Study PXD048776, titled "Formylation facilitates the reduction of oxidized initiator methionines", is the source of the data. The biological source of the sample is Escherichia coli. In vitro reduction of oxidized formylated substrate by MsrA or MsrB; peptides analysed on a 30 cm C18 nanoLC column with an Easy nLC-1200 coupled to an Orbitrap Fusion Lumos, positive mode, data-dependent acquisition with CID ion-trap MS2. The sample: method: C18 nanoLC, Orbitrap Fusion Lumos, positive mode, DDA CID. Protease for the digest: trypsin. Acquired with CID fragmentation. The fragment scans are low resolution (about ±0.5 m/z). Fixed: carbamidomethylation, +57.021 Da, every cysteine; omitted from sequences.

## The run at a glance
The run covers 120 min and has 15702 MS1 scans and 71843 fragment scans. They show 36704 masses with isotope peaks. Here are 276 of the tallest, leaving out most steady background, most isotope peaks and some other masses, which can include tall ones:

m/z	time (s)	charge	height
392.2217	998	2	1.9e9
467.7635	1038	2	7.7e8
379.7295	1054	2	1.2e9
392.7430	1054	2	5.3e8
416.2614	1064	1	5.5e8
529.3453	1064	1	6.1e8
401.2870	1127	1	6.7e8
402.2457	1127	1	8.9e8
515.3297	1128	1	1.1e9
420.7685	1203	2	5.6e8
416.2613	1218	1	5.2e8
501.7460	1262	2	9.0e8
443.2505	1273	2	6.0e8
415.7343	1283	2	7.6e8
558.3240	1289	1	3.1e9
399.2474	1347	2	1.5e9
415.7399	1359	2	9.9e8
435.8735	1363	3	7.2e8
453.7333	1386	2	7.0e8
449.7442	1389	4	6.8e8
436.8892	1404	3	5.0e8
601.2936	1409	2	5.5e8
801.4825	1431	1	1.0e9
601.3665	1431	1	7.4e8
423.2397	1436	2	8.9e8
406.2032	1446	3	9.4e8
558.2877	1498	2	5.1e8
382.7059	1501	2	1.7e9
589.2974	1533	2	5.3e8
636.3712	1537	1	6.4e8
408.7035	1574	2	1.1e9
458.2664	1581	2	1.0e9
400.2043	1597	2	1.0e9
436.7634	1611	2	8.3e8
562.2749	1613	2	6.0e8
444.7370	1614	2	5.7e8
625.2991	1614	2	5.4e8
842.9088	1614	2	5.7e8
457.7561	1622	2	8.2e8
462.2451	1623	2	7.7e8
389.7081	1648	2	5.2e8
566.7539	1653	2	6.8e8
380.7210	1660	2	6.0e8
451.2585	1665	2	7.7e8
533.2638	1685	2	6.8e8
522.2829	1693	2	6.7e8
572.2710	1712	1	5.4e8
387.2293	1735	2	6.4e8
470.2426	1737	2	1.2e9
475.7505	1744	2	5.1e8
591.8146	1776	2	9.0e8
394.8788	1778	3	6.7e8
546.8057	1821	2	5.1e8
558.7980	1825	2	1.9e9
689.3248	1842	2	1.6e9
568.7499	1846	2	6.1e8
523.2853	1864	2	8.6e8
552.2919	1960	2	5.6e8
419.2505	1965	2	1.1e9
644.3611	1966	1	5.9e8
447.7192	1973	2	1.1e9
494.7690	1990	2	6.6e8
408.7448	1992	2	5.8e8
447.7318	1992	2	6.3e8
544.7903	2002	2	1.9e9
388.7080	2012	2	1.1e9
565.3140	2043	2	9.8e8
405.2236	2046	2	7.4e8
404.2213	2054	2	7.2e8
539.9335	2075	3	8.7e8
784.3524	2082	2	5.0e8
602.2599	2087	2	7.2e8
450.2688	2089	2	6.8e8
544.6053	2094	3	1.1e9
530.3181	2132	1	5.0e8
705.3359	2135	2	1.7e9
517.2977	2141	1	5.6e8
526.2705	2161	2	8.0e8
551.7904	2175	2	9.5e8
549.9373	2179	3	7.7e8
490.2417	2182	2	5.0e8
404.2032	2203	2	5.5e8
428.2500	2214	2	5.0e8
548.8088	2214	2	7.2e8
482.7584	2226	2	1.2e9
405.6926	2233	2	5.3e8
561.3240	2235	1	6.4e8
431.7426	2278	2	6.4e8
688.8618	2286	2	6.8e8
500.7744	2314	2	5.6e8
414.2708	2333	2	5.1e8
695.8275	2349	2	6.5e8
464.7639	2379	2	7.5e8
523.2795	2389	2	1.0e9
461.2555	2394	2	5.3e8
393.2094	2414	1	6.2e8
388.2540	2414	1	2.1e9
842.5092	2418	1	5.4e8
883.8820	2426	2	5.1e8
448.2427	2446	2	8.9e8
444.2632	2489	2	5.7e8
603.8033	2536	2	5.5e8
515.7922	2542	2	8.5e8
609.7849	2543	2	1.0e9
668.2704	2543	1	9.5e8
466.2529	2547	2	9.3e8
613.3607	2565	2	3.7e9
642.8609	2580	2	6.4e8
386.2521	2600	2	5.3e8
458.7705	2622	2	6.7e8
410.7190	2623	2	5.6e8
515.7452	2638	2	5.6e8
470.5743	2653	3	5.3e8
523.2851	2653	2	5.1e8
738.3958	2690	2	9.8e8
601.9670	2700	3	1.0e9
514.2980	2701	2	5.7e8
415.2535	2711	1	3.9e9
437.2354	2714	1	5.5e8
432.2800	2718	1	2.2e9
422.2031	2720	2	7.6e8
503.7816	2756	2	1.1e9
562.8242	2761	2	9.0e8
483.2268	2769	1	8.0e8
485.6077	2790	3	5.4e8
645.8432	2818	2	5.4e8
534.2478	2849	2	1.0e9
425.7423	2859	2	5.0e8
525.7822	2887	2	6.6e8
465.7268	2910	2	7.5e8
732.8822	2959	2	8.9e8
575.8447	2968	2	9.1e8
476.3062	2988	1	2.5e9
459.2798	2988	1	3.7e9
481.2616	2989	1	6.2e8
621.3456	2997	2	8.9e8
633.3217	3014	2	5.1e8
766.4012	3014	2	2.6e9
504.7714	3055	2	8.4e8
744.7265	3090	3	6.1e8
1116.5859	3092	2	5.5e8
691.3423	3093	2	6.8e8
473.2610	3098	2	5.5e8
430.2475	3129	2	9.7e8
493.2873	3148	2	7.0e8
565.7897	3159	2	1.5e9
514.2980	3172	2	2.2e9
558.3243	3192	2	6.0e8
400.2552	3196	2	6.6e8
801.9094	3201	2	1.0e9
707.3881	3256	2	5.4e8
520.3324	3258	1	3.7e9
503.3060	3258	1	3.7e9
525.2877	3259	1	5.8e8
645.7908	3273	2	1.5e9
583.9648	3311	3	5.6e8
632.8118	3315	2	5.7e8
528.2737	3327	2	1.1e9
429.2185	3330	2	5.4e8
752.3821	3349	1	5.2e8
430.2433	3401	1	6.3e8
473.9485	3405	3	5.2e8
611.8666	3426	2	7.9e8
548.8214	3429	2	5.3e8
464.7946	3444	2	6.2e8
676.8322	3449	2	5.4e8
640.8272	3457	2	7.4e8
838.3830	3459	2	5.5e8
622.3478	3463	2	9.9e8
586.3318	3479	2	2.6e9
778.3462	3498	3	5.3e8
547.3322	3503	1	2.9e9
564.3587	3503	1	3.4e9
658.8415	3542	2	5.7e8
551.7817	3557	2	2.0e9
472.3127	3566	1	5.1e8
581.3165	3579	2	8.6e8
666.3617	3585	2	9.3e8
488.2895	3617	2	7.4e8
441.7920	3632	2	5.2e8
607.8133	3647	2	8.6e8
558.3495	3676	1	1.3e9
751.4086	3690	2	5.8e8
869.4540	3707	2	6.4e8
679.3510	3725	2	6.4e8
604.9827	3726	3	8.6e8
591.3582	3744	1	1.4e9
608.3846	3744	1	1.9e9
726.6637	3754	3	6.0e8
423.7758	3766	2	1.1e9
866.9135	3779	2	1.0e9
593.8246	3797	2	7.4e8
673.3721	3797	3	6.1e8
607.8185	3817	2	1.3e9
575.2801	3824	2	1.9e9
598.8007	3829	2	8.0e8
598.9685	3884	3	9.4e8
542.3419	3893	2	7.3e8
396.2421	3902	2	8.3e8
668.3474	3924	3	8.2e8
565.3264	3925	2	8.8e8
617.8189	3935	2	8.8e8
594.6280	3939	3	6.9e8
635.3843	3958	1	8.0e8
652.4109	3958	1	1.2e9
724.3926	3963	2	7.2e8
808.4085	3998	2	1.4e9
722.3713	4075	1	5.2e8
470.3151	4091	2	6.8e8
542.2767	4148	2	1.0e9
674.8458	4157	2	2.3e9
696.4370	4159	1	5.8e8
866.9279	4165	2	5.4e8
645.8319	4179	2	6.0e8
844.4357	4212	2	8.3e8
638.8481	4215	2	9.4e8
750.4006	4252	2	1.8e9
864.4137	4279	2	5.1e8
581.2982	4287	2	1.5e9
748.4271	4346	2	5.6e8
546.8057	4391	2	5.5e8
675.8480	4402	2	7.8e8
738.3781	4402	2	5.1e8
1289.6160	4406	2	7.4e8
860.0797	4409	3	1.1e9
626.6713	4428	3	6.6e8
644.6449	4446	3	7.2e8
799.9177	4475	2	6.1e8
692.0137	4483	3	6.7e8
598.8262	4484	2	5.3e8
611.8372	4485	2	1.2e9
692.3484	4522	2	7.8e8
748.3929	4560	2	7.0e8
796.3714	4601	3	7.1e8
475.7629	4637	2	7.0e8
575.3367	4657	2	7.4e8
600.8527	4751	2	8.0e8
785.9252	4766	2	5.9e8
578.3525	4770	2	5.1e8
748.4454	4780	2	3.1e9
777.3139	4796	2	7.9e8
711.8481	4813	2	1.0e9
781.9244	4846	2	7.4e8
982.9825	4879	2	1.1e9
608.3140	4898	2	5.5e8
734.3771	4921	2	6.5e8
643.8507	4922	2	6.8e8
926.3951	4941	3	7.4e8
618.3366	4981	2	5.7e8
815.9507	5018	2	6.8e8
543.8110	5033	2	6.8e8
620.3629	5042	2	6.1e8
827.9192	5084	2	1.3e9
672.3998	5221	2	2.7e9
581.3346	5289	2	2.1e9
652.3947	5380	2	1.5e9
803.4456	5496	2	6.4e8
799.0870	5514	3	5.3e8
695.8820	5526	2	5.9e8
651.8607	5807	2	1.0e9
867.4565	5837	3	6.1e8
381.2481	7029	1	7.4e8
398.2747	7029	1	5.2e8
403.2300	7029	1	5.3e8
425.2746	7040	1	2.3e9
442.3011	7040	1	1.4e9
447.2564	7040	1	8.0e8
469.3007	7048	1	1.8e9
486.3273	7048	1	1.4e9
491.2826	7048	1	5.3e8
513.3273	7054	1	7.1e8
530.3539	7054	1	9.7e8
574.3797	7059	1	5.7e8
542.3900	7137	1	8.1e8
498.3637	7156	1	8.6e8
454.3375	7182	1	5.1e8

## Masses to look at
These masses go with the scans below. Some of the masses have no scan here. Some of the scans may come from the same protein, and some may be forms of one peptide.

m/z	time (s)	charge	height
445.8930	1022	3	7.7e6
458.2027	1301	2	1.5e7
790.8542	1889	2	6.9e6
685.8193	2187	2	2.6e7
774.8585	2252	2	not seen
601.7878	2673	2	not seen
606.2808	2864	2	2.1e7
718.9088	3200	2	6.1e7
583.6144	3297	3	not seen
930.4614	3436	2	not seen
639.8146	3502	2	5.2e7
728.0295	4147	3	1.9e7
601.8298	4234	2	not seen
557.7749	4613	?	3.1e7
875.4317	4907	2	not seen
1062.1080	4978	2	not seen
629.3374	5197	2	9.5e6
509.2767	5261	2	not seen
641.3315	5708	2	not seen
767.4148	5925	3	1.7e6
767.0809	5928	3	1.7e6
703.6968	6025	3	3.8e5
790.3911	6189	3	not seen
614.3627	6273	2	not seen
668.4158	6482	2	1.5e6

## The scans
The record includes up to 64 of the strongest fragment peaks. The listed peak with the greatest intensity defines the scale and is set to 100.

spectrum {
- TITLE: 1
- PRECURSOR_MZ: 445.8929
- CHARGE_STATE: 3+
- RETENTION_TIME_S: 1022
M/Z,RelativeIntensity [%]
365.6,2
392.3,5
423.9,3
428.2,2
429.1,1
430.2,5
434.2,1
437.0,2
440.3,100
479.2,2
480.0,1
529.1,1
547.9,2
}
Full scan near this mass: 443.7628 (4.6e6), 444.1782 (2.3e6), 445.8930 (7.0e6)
Interpreted peaks: 547.9 y9^2; 365.6 y9^3; 440.3 precursor-H2O^3
Rank 1: QLHPKPEDESR
Probability correct: 0.60
Source protein: Putative membrane protein IgaA homolog (yrfF, P58720), if the peptide is right

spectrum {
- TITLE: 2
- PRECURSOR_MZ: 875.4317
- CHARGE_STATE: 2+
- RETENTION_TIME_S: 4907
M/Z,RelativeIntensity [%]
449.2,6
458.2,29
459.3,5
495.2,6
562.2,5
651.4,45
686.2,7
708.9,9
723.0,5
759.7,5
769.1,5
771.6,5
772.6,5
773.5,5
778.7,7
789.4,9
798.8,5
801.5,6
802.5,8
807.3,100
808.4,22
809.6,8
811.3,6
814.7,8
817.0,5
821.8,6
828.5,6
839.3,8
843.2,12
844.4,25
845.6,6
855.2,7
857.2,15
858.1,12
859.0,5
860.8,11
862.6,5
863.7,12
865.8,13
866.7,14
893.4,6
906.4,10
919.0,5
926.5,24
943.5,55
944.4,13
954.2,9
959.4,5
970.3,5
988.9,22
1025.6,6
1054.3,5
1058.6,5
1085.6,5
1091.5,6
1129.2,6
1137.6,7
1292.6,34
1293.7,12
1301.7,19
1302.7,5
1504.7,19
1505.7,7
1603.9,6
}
Interpreted peaks: 458.2 y4; 807.3 y7; 906.4 y8; 1091.5 y10; 1301.7 y12; 651.4 y12^2; 708.9 y13^2; 449.2 b3; 844.4 b7; 943.5 b8; 1292.6 b11; 1504.7 b13; 1603.9 b14; 789.4 y7-H2O; 866.7 precursor-H2O^2; 459.3 y4 iso1; 808.4 y7 iso1; 944.4 b8 iso1; 1293.7 b11 iso1; 1302.7 y12 iso1; 1505.7 b13 iso1
Rank 1: FWDPLNAVPHDPDVK
Probability correct: 0.99
Source protein: Methylglyoxal synthase (mgsA, P0A732)

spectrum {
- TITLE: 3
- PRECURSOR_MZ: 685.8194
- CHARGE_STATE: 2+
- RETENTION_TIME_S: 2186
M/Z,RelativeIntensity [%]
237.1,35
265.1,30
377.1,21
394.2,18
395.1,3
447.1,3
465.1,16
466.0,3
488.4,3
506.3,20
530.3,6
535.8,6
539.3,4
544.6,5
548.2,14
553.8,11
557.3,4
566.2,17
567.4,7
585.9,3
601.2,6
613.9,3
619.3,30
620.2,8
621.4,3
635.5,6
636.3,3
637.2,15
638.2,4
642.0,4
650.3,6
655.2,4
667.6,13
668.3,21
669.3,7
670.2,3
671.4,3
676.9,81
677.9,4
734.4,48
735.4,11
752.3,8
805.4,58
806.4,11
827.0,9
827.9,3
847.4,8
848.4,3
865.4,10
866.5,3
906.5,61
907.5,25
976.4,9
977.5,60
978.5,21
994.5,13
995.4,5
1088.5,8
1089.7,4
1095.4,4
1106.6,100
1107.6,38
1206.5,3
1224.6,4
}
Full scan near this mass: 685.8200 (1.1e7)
Interpreted peaks: 377.1 y3; 506.3 y4; 619.3 y5; 734.4 y6; 805.4 y7; 906.5 y8; 977.5 y9; 1106.6 y10; 553.8 y10^2; 635.5 y11^2; 265.1 b2; 394.2 b3; 465.1 b4; 566.2 b5; 637.2 b6; 752.3 b7; 865.4 b8; 994.5 b9; 1095.4 b10; 1224.6 b11; 1088.5 y10-H2O; 447.1 b4-H2O; 548.2 b5-H2O; 847.4 b8-H2O; 976.4 b9-H2O; 1206.5 b11-H2O; 237.1 a2; 676.9 precursor-H2O^2; 395.1 b3 iso1; 466.0 b4 iso1; 620.2 y5 iso1; 638.2 b6 iso1; 735.4 y6 iso1; 806.4 y7 iso1; 866.5 b8 iso1; 907.5 y8 iso1; 978.5 y9 iso1; 995.4 b9 iso1; 1089.7 y10-H2O iso1; 1107.6 y10 iso1
Rank 1: TYEATADLETEK
Probability correct: 0.99
Source protein: Uracil phosphoribosyltransferase (upp, P0A8F2)

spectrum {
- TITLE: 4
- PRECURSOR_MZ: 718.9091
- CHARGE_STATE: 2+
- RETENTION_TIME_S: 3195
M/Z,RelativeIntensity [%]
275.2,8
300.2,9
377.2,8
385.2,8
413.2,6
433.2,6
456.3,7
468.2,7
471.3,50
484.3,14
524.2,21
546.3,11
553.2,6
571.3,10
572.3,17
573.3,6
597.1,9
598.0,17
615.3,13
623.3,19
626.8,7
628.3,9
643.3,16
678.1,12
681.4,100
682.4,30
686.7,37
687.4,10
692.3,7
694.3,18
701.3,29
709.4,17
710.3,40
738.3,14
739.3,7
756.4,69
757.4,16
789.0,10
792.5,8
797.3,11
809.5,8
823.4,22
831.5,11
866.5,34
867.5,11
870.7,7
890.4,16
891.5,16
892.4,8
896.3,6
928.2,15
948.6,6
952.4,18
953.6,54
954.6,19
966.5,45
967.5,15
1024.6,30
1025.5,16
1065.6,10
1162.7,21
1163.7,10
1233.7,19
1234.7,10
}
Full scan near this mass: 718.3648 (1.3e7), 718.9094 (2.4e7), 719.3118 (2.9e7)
Interpreted peaks: 275.2 y3; 471.3 y5; 681.4 y7; 809.5 y8; 866.5 y9; 953.6 y10; 1024.6 y11; 626.8 y13^2; 300.2 b3; 413.2 b4; 484.3 b5; 571.3 b6; 628.3 b7; 756.4 b8; 966.5 b10; 1162.7 b12; 1233.7 b13; 792.5 y8-NH3; 553.2 b6-H2O; 738.3 b8-H2O; 948.6 b10-H2O; 385.2 a4; 456.3 a5; 710.3 precursor-H2O^2; 682.4 y7 iso1; 757.4 b8 iso1; 867.5 y9 iso1; 954.6 y10 iso1; 967.5 b10 iso1; 1025.5 y11 iso1; 1163.7 b12 iso1
Rank 1: LADIASGQPLPVAGK
Probability correct: 0.99
Source protein: Molybdopterin molybdenumtransferase (moeA, P12281)

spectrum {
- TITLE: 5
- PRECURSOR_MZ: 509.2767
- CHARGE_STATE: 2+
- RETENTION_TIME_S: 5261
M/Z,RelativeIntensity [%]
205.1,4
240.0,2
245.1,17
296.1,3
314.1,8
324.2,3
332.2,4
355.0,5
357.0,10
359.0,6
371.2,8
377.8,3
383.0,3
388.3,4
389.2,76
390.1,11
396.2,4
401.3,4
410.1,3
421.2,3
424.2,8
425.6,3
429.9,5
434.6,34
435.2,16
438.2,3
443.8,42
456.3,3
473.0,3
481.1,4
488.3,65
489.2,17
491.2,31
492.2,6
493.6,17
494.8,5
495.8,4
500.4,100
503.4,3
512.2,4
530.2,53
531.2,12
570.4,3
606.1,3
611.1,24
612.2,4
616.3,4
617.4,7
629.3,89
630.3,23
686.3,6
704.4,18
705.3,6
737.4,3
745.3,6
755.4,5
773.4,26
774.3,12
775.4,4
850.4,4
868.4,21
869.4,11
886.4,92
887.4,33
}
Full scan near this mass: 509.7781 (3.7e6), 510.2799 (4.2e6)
Interpreted peaks: 245.1 y2; 332.2 y3; 389.2 y4; 488.3 y5; 617.4 y6; 704.4 y7; 314.1 b3; 401.3 b4; 530.2 b5; 629.3 b6; 773.4 b8; 886.4 b9; 371.2 y4-H2O; 296.1 b3-H2O; 512.2 b5-H2O; 755.4 b8-H2O; 868.4 b9-H2O; 745.3 a8; 500.4 precursor-H2O^2; 390.1 y4 iso1; 489.2 y5 iso1; 531.2 b5 iso1; 630.3 b6 iso1; 705.3 y7 iso1; 774.3 b8 iso1; 869.4 b9-H2O iso1; 887.4 b9 iso1
Rank 1: ELASEVGSLL
Probability correct: 0.99
Source protein: Uracil phosphoribosyltransferase (upp, P0A8F2)

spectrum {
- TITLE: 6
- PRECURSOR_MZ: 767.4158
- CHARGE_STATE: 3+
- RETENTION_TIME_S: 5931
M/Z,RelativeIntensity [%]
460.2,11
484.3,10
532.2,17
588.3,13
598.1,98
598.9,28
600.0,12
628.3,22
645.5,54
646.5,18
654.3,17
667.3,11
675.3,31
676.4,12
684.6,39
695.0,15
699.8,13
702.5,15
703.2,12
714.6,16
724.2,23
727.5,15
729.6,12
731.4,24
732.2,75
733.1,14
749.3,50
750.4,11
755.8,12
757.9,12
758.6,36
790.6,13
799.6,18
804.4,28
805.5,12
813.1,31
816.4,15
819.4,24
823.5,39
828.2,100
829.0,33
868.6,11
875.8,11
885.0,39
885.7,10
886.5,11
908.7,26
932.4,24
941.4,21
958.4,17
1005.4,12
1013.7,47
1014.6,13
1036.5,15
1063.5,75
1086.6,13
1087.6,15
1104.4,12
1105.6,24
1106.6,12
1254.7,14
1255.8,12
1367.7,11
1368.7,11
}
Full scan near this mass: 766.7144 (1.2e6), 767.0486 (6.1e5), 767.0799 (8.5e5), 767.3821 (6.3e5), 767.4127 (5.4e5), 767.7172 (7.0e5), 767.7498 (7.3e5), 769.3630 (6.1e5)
Interpreted peaks: 460.2 y4; 588.3 y5; 675.3 y6; 804.4 y7; 932.4 y8; 1368.7 y12; 799.6 y14^2; 828.2 y15^2; 885.0 y16^2; 941.4 y17^2; 532.2 b5; 645.5 b6; 702.5 b7; 816.4 b8; 1254.7 b12; 1367.7 b13; 684.6 b13^2; 813.1 b15^2; 1013.7 b19^2; 1063.5 b20^2; 646.5 b6 iso1; 676.4 y6 iso1; 805.5 y7 iso1; 1255.8 b12 iso1
Rank 1: AAYLLLGNDPLLLQESQDAVR isolated at M+1
Probability correct: 0.99
Source protein: DNA polymerase III subunit delta (holA, P28630)

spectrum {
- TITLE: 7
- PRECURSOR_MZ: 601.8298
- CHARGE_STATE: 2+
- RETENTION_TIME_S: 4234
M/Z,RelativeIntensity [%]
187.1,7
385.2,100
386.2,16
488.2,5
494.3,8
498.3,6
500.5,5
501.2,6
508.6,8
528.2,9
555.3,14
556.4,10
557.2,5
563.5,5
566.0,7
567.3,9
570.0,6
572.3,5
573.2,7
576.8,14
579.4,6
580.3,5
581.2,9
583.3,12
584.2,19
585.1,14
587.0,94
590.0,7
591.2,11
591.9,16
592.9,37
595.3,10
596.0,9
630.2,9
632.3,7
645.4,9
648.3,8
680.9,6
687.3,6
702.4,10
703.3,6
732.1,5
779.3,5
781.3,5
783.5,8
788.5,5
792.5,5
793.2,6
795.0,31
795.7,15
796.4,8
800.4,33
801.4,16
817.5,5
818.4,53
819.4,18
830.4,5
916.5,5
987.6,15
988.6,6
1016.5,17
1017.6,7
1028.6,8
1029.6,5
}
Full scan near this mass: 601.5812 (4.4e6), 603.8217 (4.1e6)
Interpreted peaks: 385.2 y3; 498.3 y4; 555.3 y5; 702.4 y6; 830.4 y7; 1016.5 y9; 187.1 b2; 501.2 b5; 648.3 b6; 818.4 b8; 1028.6 b10; 630.2 b6-H2O; 687.3 b7-H2O; 800.4 b8-H2O; 592.9 precursor-H2O^2; 386.2 y3 iso1; 703.3 y6 iso1; 801.4 b8-H2O iso1; 819.4 b8 iso1; 1017.6 y9 iso1; 1029.6 b10 iso1
Rank 1: SVADQFGIPIR
Probability correct: 0.99
Source protein: Signal recognition particle receptor FtsY (ftsY, P10121)

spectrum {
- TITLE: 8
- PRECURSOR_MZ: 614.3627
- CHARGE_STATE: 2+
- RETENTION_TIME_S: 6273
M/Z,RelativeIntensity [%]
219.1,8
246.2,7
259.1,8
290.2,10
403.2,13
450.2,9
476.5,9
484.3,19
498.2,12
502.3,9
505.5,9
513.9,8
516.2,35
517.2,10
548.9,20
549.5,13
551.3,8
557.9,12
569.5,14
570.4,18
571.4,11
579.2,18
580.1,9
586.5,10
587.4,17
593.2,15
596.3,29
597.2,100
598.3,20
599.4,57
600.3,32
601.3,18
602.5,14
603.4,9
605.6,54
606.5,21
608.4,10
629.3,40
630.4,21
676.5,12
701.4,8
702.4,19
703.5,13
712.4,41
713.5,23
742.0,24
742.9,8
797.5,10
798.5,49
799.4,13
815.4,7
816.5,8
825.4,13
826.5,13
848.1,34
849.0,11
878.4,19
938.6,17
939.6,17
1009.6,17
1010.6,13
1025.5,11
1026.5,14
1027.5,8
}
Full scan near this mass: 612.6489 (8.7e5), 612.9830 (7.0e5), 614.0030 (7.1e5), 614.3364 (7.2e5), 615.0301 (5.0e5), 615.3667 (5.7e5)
Interpreted peaks: 219.1 y2; 290.2 y3; 403.2 y4; 502.3 y5; 599.4 y6; 712.4 y7; 516.2 b5; 629.3 b6; 825.4 b8; 938.6 b9; 1009.6 b10; 484.3 y5-H2O; 498.2 b5-H2O; 605.6 precursor-H2O^2; 517.2 b5 iso1; 630.4 b6 iso1; 713.5 y7 iso1; 1010.6 b10 iso1
Rank 1: LTTAELPVIASL
Probability correct: 0.99
Source protein: Molybdopterin molybdenumtransferase (moeA, P12281)

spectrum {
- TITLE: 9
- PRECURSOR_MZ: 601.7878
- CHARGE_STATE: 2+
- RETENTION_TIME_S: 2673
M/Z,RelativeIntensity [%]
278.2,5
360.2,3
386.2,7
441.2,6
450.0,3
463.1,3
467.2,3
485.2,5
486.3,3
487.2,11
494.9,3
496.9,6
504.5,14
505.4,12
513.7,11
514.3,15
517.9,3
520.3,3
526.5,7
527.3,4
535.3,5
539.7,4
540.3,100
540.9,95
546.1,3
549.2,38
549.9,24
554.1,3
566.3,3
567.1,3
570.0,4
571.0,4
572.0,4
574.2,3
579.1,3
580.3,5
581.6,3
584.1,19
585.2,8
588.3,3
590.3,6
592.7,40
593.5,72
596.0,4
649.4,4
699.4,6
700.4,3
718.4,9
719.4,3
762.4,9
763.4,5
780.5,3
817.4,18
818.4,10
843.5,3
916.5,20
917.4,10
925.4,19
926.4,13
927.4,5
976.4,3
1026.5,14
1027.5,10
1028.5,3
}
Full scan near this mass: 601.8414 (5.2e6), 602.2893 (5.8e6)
Interpreted peaks: 441.2 y4; 554.1 y5; 520.3 b5; 649.4 b6; 762.4 b7; 925.4 b8; 1026.5 b9; 513.7 b9^2; 549.2 b10^2; 976.4 y9-H2O; 592.7 precursor-H2O^2; 763.4 b7 iso1; 926.4 b8 iso1; 1027.5 b9 iso1
Rank 1: AHPDVELYTAS
Probability correct: 0.99
Source protein: Uracil phosphoribosyltransferase (upp, P0A8F2)

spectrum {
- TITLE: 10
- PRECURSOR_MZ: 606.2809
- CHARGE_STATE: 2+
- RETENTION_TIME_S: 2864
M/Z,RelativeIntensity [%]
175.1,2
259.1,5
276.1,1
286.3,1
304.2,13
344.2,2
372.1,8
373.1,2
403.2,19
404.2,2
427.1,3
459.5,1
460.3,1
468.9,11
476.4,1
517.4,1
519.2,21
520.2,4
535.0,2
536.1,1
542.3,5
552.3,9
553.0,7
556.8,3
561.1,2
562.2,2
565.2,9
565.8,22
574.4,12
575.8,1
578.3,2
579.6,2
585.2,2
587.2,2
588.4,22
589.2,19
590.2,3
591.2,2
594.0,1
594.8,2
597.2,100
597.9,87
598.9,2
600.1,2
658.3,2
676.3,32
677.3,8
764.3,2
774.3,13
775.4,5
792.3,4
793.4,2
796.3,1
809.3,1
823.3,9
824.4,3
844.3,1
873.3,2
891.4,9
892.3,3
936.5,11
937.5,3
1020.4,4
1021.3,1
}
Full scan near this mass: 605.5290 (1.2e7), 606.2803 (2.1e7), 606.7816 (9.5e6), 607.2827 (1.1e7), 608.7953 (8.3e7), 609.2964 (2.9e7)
Interpreted peaks: 175.1 y1; 304.2 y2; 403.2 y3; 676.3 y5; 823.3 y6; 936.5 y7; 468.9 y7^2; 542.3 y8^2; 658.3 y5-H2O; 259.1 b2-NH3; 372.1 b3-NH3; 519.2 b4-NH3; 792.3 b6-NH3; 891.4 b7-NH3; 1020.4 b8-NH3; 597.2 precursor-H2O^2; 373.1 b3-NH3 iso1; 404.2 y3 iso1; 520.2 b4-NH3 iso1; 677.3 y5 iso1; 793.4 b6-NH3 iso1; 824.4 y6 iso1; 892.3 b7-NH3 iso1; 937.5 y7 iso1; 1021.3 b8-NH3 iso1
Rank 1: QM(+15.99)LM(+15.99)SWVER
Probability correct: 0.99
Source protein: Methylglyoxal synthase (mgsA, P0A732)

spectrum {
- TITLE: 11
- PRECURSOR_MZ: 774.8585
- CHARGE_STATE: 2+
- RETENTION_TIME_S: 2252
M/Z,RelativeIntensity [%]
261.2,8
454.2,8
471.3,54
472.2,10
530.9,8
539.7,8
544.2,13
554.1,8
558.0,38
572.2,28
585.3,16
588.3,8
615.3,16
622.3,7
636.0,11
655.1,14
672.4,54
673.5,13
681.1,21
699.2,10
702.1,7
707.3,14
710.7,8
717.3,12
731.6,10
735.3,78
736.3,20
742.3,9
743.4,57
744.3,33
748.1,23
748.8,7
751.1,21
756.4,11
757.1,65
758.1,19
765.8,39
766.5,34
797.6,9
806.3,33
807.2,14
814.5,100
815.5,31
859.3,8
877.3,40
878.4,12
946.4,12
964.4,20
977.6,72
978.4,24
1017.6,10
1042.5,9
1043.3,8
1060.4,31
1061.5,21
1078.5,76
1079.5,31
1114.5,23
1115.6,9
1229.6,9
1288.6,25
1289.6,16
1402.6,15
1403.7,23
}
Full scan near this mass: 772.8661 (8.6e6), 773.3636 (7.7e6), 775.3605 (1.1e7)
Interpreted peaks: 261.2 y2; 471.3 y4; 585.3 y5; 672.4 y6; 743.4 y7; 814.5 y8; 977.6 y9; 1114.5 y10; 558.0 y10^2; 1229.6 y11; 615.3 y11^2; 681.1 y12^2; 731.6 y13^2; 572.2 b5; 735.3 b6; 806.3 b7; 877.3 b8; 964.4 b9; 1078.5 b10; 539.7 b10^2; 588.3 b11^2; 1288.6 b12; 1402.6 b13; 454.2 y4-NH3; 554.1 b5-H2O; 717.3 b6-H2O; 859.3 b8-H2O; 946.4 b9-H2O; 1060.4 b10-H2O; 530.9 b10-H2O^2; 544.2 a5; 707.3 a6; 765.8 precursor-H2O^2; 472.2 y4 iso1; 673.5 y6 iso1; 736.3 b6 iso1; 744.3 y7 iso1; 807.2 b7 iso1; 815.5 y8 iso1; 878.4 b8 iso1; 978.4 y9 iso1; 1061.5 b10-H2O iso1; 1079.5 b10 iso1; 1115.6 y10 iso1; 1289.6 b12 iso1
Rank 1: STMDHYAASNPLNK
Probability correct: 0.99
Source protein: Cytochrome bd-I ubiquinol oxidase subunit 2 (cydB, P0ABK4)

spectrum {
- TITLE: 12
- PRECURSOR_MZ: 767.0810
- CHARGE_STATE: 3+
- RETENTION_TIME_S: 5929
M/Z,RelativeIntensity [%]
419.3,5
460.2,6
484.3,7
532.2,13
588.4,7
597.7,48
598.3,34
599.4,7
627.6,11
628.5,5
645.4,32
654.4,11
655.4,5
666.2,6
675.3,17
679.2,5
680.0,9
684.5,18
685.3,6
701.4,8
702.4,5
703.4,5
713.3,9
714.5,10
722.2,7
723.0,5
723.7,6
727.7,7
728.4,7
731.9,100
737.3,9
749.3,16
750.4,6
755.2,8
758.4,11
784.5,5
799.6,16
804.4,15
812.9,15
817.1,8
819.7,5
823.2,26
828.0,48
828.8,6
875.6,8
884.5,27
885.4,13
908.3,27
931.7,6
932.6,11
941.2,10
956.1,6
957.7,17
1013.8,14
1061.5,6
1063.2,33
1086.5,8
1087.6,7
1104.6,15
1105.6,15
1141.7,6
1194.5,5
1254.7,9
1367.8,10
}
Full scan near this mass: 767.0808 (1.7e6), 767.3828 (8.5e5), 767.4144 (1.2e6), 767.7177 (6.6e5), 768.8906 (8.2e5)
Interpreted peaks: 460.2 y4; 588.4 y5; 675.3 y6; 804.4 y7; 799.6 y14^2; 828.0 y15^2; 884.5 y16^2; 941.2 y17^2; 419.3 b4; 532.2 b5; 645.4 b6; 702.4 b7; 1141.7 b11; 1254.7 b12; 1367.8 b13; 812.9 b15^2; 1013.8 b19^2; 1063.2 b20^2; 1105.6 y20-H2O^2; 684.5 b13^2 or b7-H2O; 932.6 y8 or y17-NH3^2
Rank 1: AAYLLLGNDPLLLQESQDAVR
Probability correct: 0.99
Source protein: DNA polymerase III subunit delta (holA, P28630)

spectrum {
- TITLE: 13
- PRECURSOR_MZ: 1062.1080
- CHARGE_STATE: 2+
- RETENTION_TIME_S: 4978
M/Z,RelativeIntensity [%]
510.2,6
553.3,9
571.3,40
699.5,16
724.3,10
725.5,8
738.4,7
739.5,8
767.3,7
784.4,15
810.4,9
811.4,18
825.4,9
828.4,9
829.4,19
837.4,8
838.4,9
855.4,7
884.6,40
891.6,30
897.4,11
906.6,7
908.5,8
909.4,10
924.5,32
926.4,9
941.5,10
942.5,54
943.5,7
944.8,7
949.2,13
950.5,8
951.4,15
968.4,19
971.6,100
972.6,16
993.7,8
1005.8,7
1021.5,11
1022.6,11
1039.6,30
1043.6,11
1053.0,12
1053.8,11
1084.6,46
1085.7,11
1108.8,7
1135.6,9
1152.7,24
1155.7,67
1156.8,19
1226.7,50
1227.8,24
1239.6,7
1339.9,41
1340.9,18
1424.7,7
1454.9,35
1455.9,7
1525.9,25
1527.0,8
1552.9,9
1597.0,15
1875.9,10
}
Interpreted peaks: 571.3 y5; 699.5 y6; 884.6 y8; 971.6 y9; 1084.6 y10; 1155.7 y11; 1226.7 y12; 1339.9 y13; 1454.9 y14; 1525.9 y15; 1597.0 y16; 891.6 y18^2; 949.2 y19^2; 1005.8 y20^2; 784.4 b8; 897.4 b9; 968.4 b10; 1039.6 b11; 1152.7 b12; 1239.6 b13; 1424.7 b15; 1552.9 b16; 1875.9 b19; 553.3 y5-H2O; 510.2 b5-NH3; 767.3 b8-NH3; 951.4 b10-NH3; 1021.5 b11-H2O; 1022.6 b11-NH3; 1135.6 b12-NH3; 825.4 b17^2 or y17-H2O^2; 1053.0 precursor-H2O^2; 972.6 y9 iso1; 1085.7 y10 iso1; 1156.8 y11 iso1; 1227.8 y12 iso1; 1340.9 y13 iso1; 1455.9 y14 iso1; 1527.0 y15 iso1
Rank 1: LLDNAAADLAAISGQKPLITK
Probability correct: 0.99
Source protein: Large ribosomal subunit protein uL5 (rplE, P62401)

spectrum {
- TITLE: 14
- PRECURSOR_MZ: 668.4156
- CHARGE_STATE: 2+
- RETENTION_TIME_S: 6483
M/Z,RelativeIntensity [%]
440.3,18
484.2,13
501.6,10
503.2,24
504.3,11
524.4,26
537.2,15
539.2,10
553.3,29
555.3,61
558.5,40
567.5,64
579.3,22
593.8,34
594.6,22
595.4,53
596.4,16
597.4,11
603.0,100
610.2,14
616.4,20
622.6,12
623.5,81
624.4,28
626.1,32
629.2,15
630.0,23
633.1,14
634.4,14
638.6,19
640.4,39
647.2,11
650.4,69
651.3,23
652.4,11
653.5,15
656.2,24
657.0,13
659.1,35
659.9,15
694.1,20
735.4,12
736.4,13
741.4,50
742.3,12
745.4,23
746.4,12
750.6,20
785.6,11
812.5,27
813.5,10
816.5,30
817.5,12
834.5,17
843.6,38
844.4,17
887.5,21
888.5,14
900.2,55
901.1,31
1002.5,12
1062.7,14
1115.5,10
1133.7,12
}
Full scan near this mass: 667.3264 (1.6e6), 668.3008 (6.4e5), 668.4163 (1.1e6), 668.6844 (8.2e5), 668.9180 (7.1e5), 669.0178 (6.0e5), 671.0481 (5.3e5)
Interpreted peaks: 741.4 y8; 812.5 y9; 524.4 b5; 595.4 b6; 1062.7 b11; 1133.7 b12; 745.4 b8-H2O; 659.1 precursor-H2O^2; 596.4 b6 iso1; 742.3 y8 iso1; 746.4 b8-H2O iso1; 813.5 y9 iso1
Rank 1: VLVLVAAPEGIAAL
Probability correct: 0.65
Source protein: Uracil phosphoribosyltransferase (upp, P0A8F2), if the peptide is right

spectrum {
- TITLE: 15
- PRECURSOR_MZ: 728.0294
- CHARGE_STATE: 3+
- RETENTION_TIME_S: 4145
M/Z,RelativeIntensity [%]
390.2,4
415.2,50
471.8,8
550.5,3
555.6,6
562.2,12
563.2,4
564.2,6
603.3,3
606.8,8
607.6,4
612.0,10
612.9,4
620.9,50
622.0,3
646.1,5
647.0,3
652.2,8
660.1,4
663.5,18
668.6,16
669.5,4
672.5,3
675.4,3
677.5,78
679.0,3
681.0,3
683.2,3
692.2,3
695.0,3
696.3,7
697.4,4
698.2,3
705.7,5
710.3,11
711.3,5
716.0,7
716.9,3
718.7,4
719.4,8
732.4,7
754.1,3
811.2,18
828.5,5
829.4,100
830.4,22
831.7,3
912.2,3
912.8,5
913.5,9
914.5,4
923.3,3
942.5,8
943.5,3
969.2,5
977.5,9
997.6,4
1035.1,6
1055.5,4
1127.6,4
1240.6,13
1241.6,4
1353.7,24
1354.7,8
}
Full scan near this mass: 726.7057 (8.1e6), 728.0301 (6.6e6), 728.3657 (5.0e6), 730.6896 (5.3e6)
Interpreted peaks: 390.2 y4; 562.2 y6; 675.4 y7; 732.4 y8; 829.4 y9; 415.2 y9^2; 942.5 y10; 1055.5 y11; 828.5 y16^2; 913.5 y18^2; 977.5 y19^2; 1035.1 y20^2; 1127.6 b10; 564.2 b10^2; 1240.6 b11; 620.9 b11^2; 1353.7 b12; 677.5 b12^2; 811.2 b15^2; 612.0 b11-H2O^2; 668.6 b12-H2O^2; 471.8 y10^2 or y14^3; 563.2 y6 iso1; 830.4 y9 iso1; 943.5 y10 iso1; 1241.6 b11 iso1; 1354.7 b12 iso1
Rank 1: IDQGLNEHGYIIPGLGDAGDK
Probability correct: 0.99
Source protein: Uracil phosphoribosyltransferase (upp, P0A8F2)

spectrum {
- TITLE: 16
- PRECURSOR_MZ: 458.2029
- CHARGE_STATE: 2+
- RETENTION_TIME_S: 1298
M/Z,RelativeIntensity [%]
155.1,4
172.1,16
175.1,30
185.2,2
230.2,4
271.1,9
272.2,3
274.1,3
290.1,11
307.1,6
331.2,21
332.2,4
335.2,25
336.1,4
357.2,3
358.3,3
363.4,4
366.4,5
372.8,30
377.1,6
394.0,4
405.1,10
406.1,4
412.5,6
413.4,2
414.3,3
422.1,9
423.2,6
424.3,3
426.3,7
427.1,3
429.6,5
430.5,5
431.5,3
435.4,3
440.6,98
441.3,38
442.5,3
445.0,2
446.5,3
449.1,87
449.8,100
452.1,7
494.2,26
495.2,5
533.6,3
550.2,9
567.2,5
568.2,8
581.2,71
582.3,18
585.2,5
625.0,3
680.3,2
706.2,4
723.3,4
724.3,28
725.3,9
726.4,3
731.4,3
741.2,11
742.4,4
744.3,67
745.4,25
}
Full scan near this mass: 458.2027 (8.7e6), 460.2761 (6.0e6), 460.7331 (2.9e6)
Interpreted peaks: 175.1 y1; 274.1 y2; 331.2 y3; 494.2 y4; 581.2 y5; 744.3 y6; 372.8 y6^2; 172.1 b2; 335.2 b3; 422.1 b4; 585.2 b5; 741.2 b7; 155.1 b2-NH3; 405.1 b4-NH3; 567.2 b5-H2O; 568.2 b5-NH3; 723.3 b7-H2O; 724.3 b7-NH3; 307.1 a3; 449.1 precursor-H2O^2; 495.2 y4 iso1; 582.3 y5 iso1; 725.3 b7-NH3 iso1; 742.4 b7 iso1; 745.4 y6 iso1
Rank 1: GNYSM(+31.99)GVR
Probability correct: 0.90
Source protein: Large ribosomal subunit protein uL5 (rplE, P62401)

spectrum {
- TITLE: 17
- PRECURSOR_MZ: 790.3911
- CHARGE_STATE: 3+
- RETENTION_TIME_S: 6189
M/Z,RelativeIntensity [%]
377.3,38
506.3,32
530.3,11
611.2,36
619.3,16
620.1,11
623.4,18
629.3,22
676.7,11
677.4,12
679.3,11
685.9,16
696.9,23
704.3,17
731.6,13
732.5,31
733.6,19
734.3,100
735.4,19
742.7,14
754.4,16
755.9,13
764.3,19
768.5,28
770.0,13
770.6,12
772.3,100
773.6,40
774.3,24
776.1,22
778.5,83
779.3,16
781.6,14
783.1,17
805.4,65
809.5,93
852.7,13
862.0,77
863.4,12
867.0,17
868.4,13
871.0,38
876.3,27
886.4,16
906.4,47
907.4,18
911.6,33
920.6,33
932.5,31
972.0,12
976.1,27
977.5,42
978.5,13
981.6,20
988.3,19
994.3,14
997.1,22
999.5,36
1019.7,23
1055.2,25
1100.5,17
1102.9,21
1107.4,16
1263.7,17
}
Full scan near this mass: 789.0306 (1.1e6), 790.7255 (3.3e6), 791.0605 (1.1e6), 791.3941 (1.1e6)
Against scan 3, the neutral mass is about 998.53 Da heavier. Recurring here: scan 3's y3, y4, y5, y6, y7, y8 and y9. Shifted by that mass: scan 3's b2 to 1263.7 (b12 here).
Interpreted peaks: 377.3 y3; 506.3 y4; 619.3 y5; 734.3 y6; 805.4 y7; 906.4 y8; 977.5 y9; 685.9 y12^2; 742.7 y13^2; 871.0 y16^2; 920.6 y17^2; 530.3 b5; 629.3 b6; 886.4 b9; 999.5 b10; 1100.5 b11; 1263.7 b12; 696.9 b13^2; 732.5 b14^2; 783.1 b15^2; 876.3 b17^2; 932.5 b18^2; 997.1 b19^2; 868.4 b9-H2O; 981.6 b10-H2O; 623.4 b12-H2O^2; 809.5 b16-H2O^2; 867.0 b17-H2O^2; 735.4 y6 iso1; 907.4 y8 iso1; 978.5 y9 iso1
Rank 1: ELASEVGSLLTYEATADLETEK
Probability correct: 0.99
Source protein: Uracil phosphoribosyltransferase (upp, P0A8F2)

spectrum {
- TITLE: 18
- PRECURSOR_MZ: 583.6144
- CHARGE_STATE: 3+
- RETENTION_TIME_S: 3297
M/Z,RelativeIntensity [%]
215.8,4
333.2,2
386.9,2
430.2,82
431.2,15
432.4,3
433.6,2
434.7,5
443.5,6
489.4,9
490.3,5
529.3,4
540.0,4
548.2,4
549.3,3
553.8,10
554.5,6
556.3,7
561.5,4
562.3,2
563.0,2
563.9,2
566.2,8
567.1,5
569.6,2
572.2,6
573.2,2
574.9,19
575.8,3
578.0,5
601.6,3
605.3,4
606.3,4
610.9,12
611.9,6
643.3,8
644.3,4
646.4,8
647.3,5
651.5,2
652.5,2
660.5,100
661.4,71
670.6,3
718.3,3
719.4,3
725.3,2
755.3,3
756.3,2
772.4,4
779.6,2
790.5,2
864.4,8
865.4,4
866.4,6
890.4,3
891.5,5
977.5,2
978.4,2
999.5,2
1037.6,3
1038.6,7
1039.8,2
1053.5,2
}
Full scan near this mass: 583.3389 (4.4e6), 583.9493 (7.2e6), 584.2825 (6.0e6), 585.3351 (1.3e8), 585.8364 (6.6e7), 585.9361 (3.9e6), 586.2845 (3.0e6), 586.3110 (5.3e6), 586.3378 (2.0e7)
Interpreted peaks: 333.2 y3; 430.2 y4; 529.3 y5; 643.3 y6; 772.4 y7; 443.5 y8^2; 652.5 y12^2; 864.4 b9; 977.5 b10; 489.4 b10^2; 553.8 b11^2; 610.9 b12^2; 660.5 b13^2; 431.2 y4 iso1; 644.3 y6 iso1; 865.4 b9 iso1; 978.4 b10 iso1
Rank 1: AGLGM(+15.99)M(+15.99)DGVLENVPSAR
Probability correct: 0.90
Source protein: Uracil phosphoribosyltransferase (upp, P0A8F2)

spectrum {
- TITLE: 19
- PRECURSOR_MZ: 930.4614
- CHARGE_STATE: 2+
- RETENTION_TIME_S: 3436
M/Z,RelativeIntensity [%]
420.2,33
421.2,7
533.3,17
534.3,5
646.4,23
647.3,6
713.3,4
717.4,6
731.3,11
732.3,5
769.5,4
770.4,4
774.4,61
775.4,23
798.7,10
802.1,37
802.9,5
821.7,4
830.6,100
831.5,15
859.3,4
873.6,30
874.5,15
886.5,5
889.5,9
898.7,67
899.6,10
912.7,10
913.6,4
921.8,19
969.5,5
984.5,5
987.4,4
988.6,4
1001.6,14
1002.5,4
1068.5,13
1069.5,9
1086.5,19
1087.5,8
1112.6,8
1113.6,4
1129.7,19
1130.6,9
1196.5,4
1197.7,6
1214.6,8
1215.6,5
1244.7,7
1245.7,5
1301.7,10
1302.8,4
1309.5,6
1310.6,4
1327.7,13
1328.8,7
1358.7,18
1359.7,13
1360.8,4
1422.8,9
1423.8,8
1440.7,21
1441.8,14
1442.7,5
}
Interpreted peaks: 420.2 y4; 533.3 y5; 646.4 y6; 717.4 y7; 774.4 y8; 873.6 y9; 1001.6 y10; 1129.7 y11; 1244.7 y12; 1301.7 y13; 1358.7 y14; 802.1 y16^2; 830.6 y17^2; 731.3 b8; 859.3 b9; 987.4 b10; 1086.5 b11; 1214.6 b13; 1327.7 b14; 1440.7 b15; 984.5 y10-NH3; 1112.6 y11-NH3; 713.3 b8-H2O; 969.5 b10-H2O; 1068.5 b11-H2O; 1196.5 b13-H2O; 1197.7 b13-NH3; 1422.8 b15-H2O; 921.8 precursor-H2O^2; 421.2 y4 iso1; 534.3 y5 iso1; 647.3 y6 iso1; 732.3 b8 iso1; 775.4 y8 iso1; 874.5 y9 iso1; 1002.5 y10 iso1; 1087.5 b11 iso1; 1113.6 y11-NH3 iso1; 1130.6 y11 iso1; 1215.6 b13 iso1; 1245.7 y12 iso1; 1302.8 y13 iso1; 1328.8 b14 iso1; 1359.7 y14 iso1; 1441.8 b15 iso1
Rank 1: LSGPM(+15.99)GGDQQVGALISEGK
Probability correct: 0.99
Source protein: Methylglyoxal synthase (mgsA, P0A732)

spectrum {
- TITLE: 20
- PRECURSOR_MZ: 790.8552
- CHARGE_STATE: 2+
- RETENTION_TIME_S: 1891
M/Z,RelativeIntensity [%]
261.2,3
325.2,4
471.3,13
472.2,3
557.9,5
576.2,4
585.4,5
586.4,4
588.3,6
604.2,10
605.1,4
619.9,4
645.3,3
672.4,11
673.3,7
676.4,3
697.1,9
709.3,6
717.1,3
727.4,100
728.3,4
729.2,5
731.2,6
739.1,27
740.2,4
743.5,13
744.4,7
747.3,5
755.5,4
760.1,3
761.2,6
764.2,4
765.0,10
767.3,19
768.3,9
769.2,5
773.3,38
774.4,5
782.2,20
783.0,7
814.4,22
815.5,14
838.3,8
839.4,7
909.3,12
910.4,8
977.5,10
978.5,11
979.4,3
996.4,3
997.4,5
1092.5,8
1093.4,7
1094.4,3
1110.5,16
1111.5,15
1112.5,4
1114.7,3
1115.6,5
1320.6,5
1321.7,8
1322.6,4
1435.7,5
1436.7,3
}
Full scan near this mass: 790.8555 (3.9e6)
Relative to scan 11, this peptide measures about 31.99 Da heavier. Shared peaks include that scan's y4, y5, y6, y7, y8, y9, y10 and y10^2. Moved by the same mass: scan 11's b5 to 604.2, b6 to 767.3, b7 to 838.3, b8 to 909.3, b9 to 996.4.
Interpreted peaks: 261.2 y2; 471.3 y4; 585.4 y5; 672.4 y6; 743.5 y7; 814.4 y8; 977.5 y9; 1114.7 y10; 557.9 y10^2; 697.1 y12^2; 747.3 y13^2; 604.2 b5; 767.3 b6; 838.3 b7; 909.3 b8; 996.4 b9; 1110.5 b10; 1320.6 b12; 978.5 b9-H2O; 1092.5 b10-H2O; 576.2 a5; 472.2 y4 iso1; 605.1 b5 iso1; 673.3 y6 iso1; 744.4 y7 iso1; 768.3 b6 iso1; 815.5 y8 iso1; 910.4 b8 iso1; 979.4 b9-H2O iso1
Rank 1: STM(+31.99)DHYAASNPLNK
Probability correct: 0.90
Source protein: Cytochrome bd-I ubiquinol oxidase subunit 2 (cydB, P0ABK4)

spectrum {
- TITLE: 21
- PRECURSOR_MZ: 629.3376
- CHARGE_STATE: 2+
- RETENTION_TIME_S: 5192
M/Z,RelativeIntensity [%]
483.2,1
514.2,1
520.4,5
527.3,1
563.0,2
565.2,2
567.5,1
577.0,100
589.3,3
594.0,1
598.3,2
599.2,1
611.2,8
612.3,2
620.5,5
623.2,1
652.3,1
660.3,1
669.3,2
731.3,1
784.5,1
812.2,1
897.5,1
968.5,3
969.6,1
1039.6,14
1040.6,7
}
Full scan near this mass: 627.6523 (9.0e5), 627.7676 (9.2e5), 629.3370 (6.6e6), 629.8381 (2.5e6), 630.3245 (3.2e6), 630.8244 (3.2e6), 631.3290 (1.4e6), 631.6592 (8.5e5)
Relative to scan 13, the neutral mass is about 865.54 Da lighter. Shared peaks include that scan's b10 and b11. Shifted by that mass: that scan's y14 to 589.3 (y6 here).
Interpreted peaks: 589.3 y6; 598.3 b6; 968.5 b10; 1039.6 b11; 620.5 precursor-H2O^2; 969.6 b10 iso1; 1040.6 b11 iso1
Rank 1: LLDNAAADLAAIS
Probability correct: 0.99
Source protein: Large ribosomal subunit protein uL5 (rplE, P62401)

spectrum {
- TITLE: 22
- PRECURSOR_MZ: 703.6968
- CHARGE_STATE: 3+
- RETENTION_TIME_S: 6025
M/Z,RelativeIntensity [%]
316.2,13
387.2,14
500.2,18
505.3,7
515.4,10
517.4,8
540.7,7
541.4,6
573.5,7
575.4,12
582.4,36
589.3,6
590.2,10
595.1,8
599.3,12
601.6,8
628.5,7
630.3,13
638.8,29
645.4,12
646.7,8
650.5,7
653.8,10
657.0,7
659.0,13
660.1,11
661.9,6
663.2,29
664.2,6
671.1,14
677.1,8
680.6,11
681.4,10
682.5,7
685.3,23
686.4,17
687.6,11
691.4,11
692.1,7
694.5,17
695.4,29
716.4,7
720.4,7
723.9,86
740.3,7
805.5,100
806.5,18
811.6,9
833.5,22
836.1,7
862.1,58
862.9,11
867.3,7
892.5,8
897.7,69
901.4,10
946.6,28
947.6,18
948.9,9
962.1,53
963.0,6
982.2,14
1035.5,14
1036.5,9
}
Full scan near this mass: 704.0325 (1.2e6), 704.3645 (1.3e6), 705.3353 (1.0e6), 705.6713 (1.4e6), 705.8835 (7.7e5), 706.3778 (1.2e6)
Interpreted peaks: 630.3 y6; 1035.5 y9; 582.4 y10^2; 638.8 y11^2; 695.4 y12^2; 723.9 y13^2; 805.5 y14^2; 862.1 y15^2; 897.7 y16^2; 962.1 y17^2; 316.2 b3; 387.2 b4; 500.2 b5; 663.2 b6; 720.4 b7; 740.3 b13^2; 982.2 b18^2; 645.4 b6-H2O; 833.5 b8 or b15^2; 946.6 b17^2 or b9; 664.2 b6 iso1; 1036.5 y9 iso1
Rank 1: DAEALYGLLKEEM(+15.99)GEILAK
Probability correct: 0.99
Source protein: Signal recognition particle receptor FtsY (ftsY, P10121)

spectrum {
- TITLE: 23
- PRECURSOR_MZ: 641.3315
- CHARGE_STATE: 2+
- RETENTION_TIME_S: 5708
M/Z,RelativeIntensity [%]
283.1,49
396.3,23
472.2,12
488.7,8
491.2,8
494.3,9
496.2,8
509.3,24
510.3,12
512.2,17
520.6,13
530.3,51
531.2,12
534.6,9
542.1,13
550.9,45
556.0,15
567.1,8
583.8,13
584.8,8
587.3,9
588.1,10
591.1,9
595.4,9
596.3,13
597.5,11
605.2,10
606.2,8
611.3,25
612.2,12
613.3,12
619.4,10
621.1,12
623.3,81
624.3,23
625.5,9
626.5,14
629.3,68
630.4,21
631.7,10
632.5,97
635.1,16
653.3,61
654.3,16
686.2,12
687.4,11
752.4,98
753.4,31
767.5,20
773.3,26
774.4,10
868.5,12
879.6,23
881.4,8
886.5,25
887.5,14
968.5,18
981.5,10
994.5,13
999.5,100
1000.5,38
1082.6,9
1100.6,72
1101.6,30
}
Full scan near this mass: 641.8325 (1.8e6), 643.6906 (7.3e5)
Relative to scan 5, the neutral mass is about 264.11 Da heavier. Shared peaks include scan 5's b5, b6, b8 and b9. Shifted by that mass: scan 5's y2 to 509.3 (y4 here), y3 to 596.3 (y5 here), y4 to 653.3 (y6 here), y5 to 752.4 (y7 here), y6 to 881.4 (y8 here).
Interpreted peaks: 283.1 y2; 396.3 y3; 509.3 y4; 596.3 y5; 653.3 y6; 752.4 y7; 881.4 y8; 968.5 y9; 530.3 b5; 629.3 b6; 773.3 b8; 886.5 b9; 999.5 b10; 1100.6 b11; 512.2 b5-H2O; 611.3 b6-H2O; 868.5 b9-H2O; 981.5 b10-H2O; 1082.6 b11-H2O; 632.5 precursor-H2O^2; 531.2 b5 iso1; 612.2 b6-H2O iso1; 630.4 b6 iso1; 654.3 y6 iso1; 753.4 y7 iso1; 774.4 b8 iso1; 887.5 b9 iso1; 1000.5 b10 iso1; 1101.6 b11 iso1
Rank 1: ELASEVGSLLTY
Probability correct: 0.99
Source protein: Uracil phosphoribosyltransferase (upp, P0A8F2)

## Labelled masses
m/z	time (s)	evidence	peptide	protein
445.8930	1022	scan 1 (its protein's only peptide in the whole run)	QLHPKPEDESR (uncertain)	yrfF, if the peptide is right (rests on one peptide)
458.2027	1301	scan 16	GNYSM(+31.99)GVR	rplE
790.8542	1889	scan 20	STM(+31.99)DHYAASNPLNK	cydB
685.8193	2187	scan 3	TYEATADLETEK	upp
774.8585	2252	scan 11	STMDHYAASNPLNK	cydB
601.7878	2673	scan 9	AHPDVELYTAS	upp
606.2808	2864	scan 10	QM(+15.99)LM(+15.99)SWVER	mgsA
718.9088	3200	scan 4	LADIASGQPLPVAGK	moeA
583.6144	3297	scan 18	AGLGM(+15.99)M(+15.99)DGVLENVPSAR	upp
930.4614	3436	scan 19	LSGPM(+15.99)GGDQQVGALISEGK	mgsA
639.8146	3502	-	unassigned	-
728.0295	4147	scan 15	IDQGLNEHGYIIPGLGDAGDK	upp
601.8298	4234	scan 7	SVADQFGIPIR	ftsY
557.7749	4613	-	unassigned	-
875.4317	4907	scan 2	FWDPLNAVPHDPDVK	mgsA
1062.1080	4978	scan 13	LLDNAAADLAAISGQKPLITK	rplE
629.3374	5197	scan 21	LLDNAAADLAAIS	rplE
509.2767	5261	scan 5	ELASEVGSLL	upp
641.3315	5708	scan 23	ELASEVGSLLTY	upp
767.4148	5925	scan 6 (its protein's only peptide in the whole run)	AAYLLLGNDPLLLQESQDAVR isolated at M+1	holA (rests on one peptide)
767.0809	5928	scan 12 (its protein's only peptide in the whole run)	AAYLLLGNDPLLLQESQDAVR	holA (rests on one peptide)
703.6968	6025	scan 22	DAEALYGLLKEEM(+15.99)GEILAK	ftsY
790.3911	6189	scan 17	ELASEVGSLLTYEATADLETEK	upp
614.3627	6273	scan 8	LTTAELPVIASL	moeA
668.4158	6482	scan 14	VLVLVAAPEGIAAL (uncertain)	upp, if the peptide is right

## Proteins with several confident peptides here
- Scans 2, 10 and 19: 3 peptides of Methylglyoxal synthase (mgsA, P0A732). These scans cover residues 24-32, 64-82 and 89-103 of its 152 residues.
- Scans 3, 5, 9, 15, 17, 18 and 23: 7 peptides of Uracil phosphoribosyltransferase (upp, P0A8F2). These scans cover residues 30-51, 79-95 and 172-203 of its 208 residues. Scan 14 may belong here too.
- Scans 4 and 8: 2 peptides of Molybdopterin molybdenumtransferase (moeA, P12281). These scans cover residues 65-79 and 156-167 of its 411 residues.
- Scans 7 and 22: 2 peptides of Signal recognition particle receptor FtsY (ftsY, P10121). These scans cover residues 263-281 and 459-469 of its 497 residues.
- Scans 13, 16 and 21: 3 peptides of Large ribosomal subunit protein uL5 (rplE, P62401). These scans cover residues 49-69 and 126-133 of its 179 residues.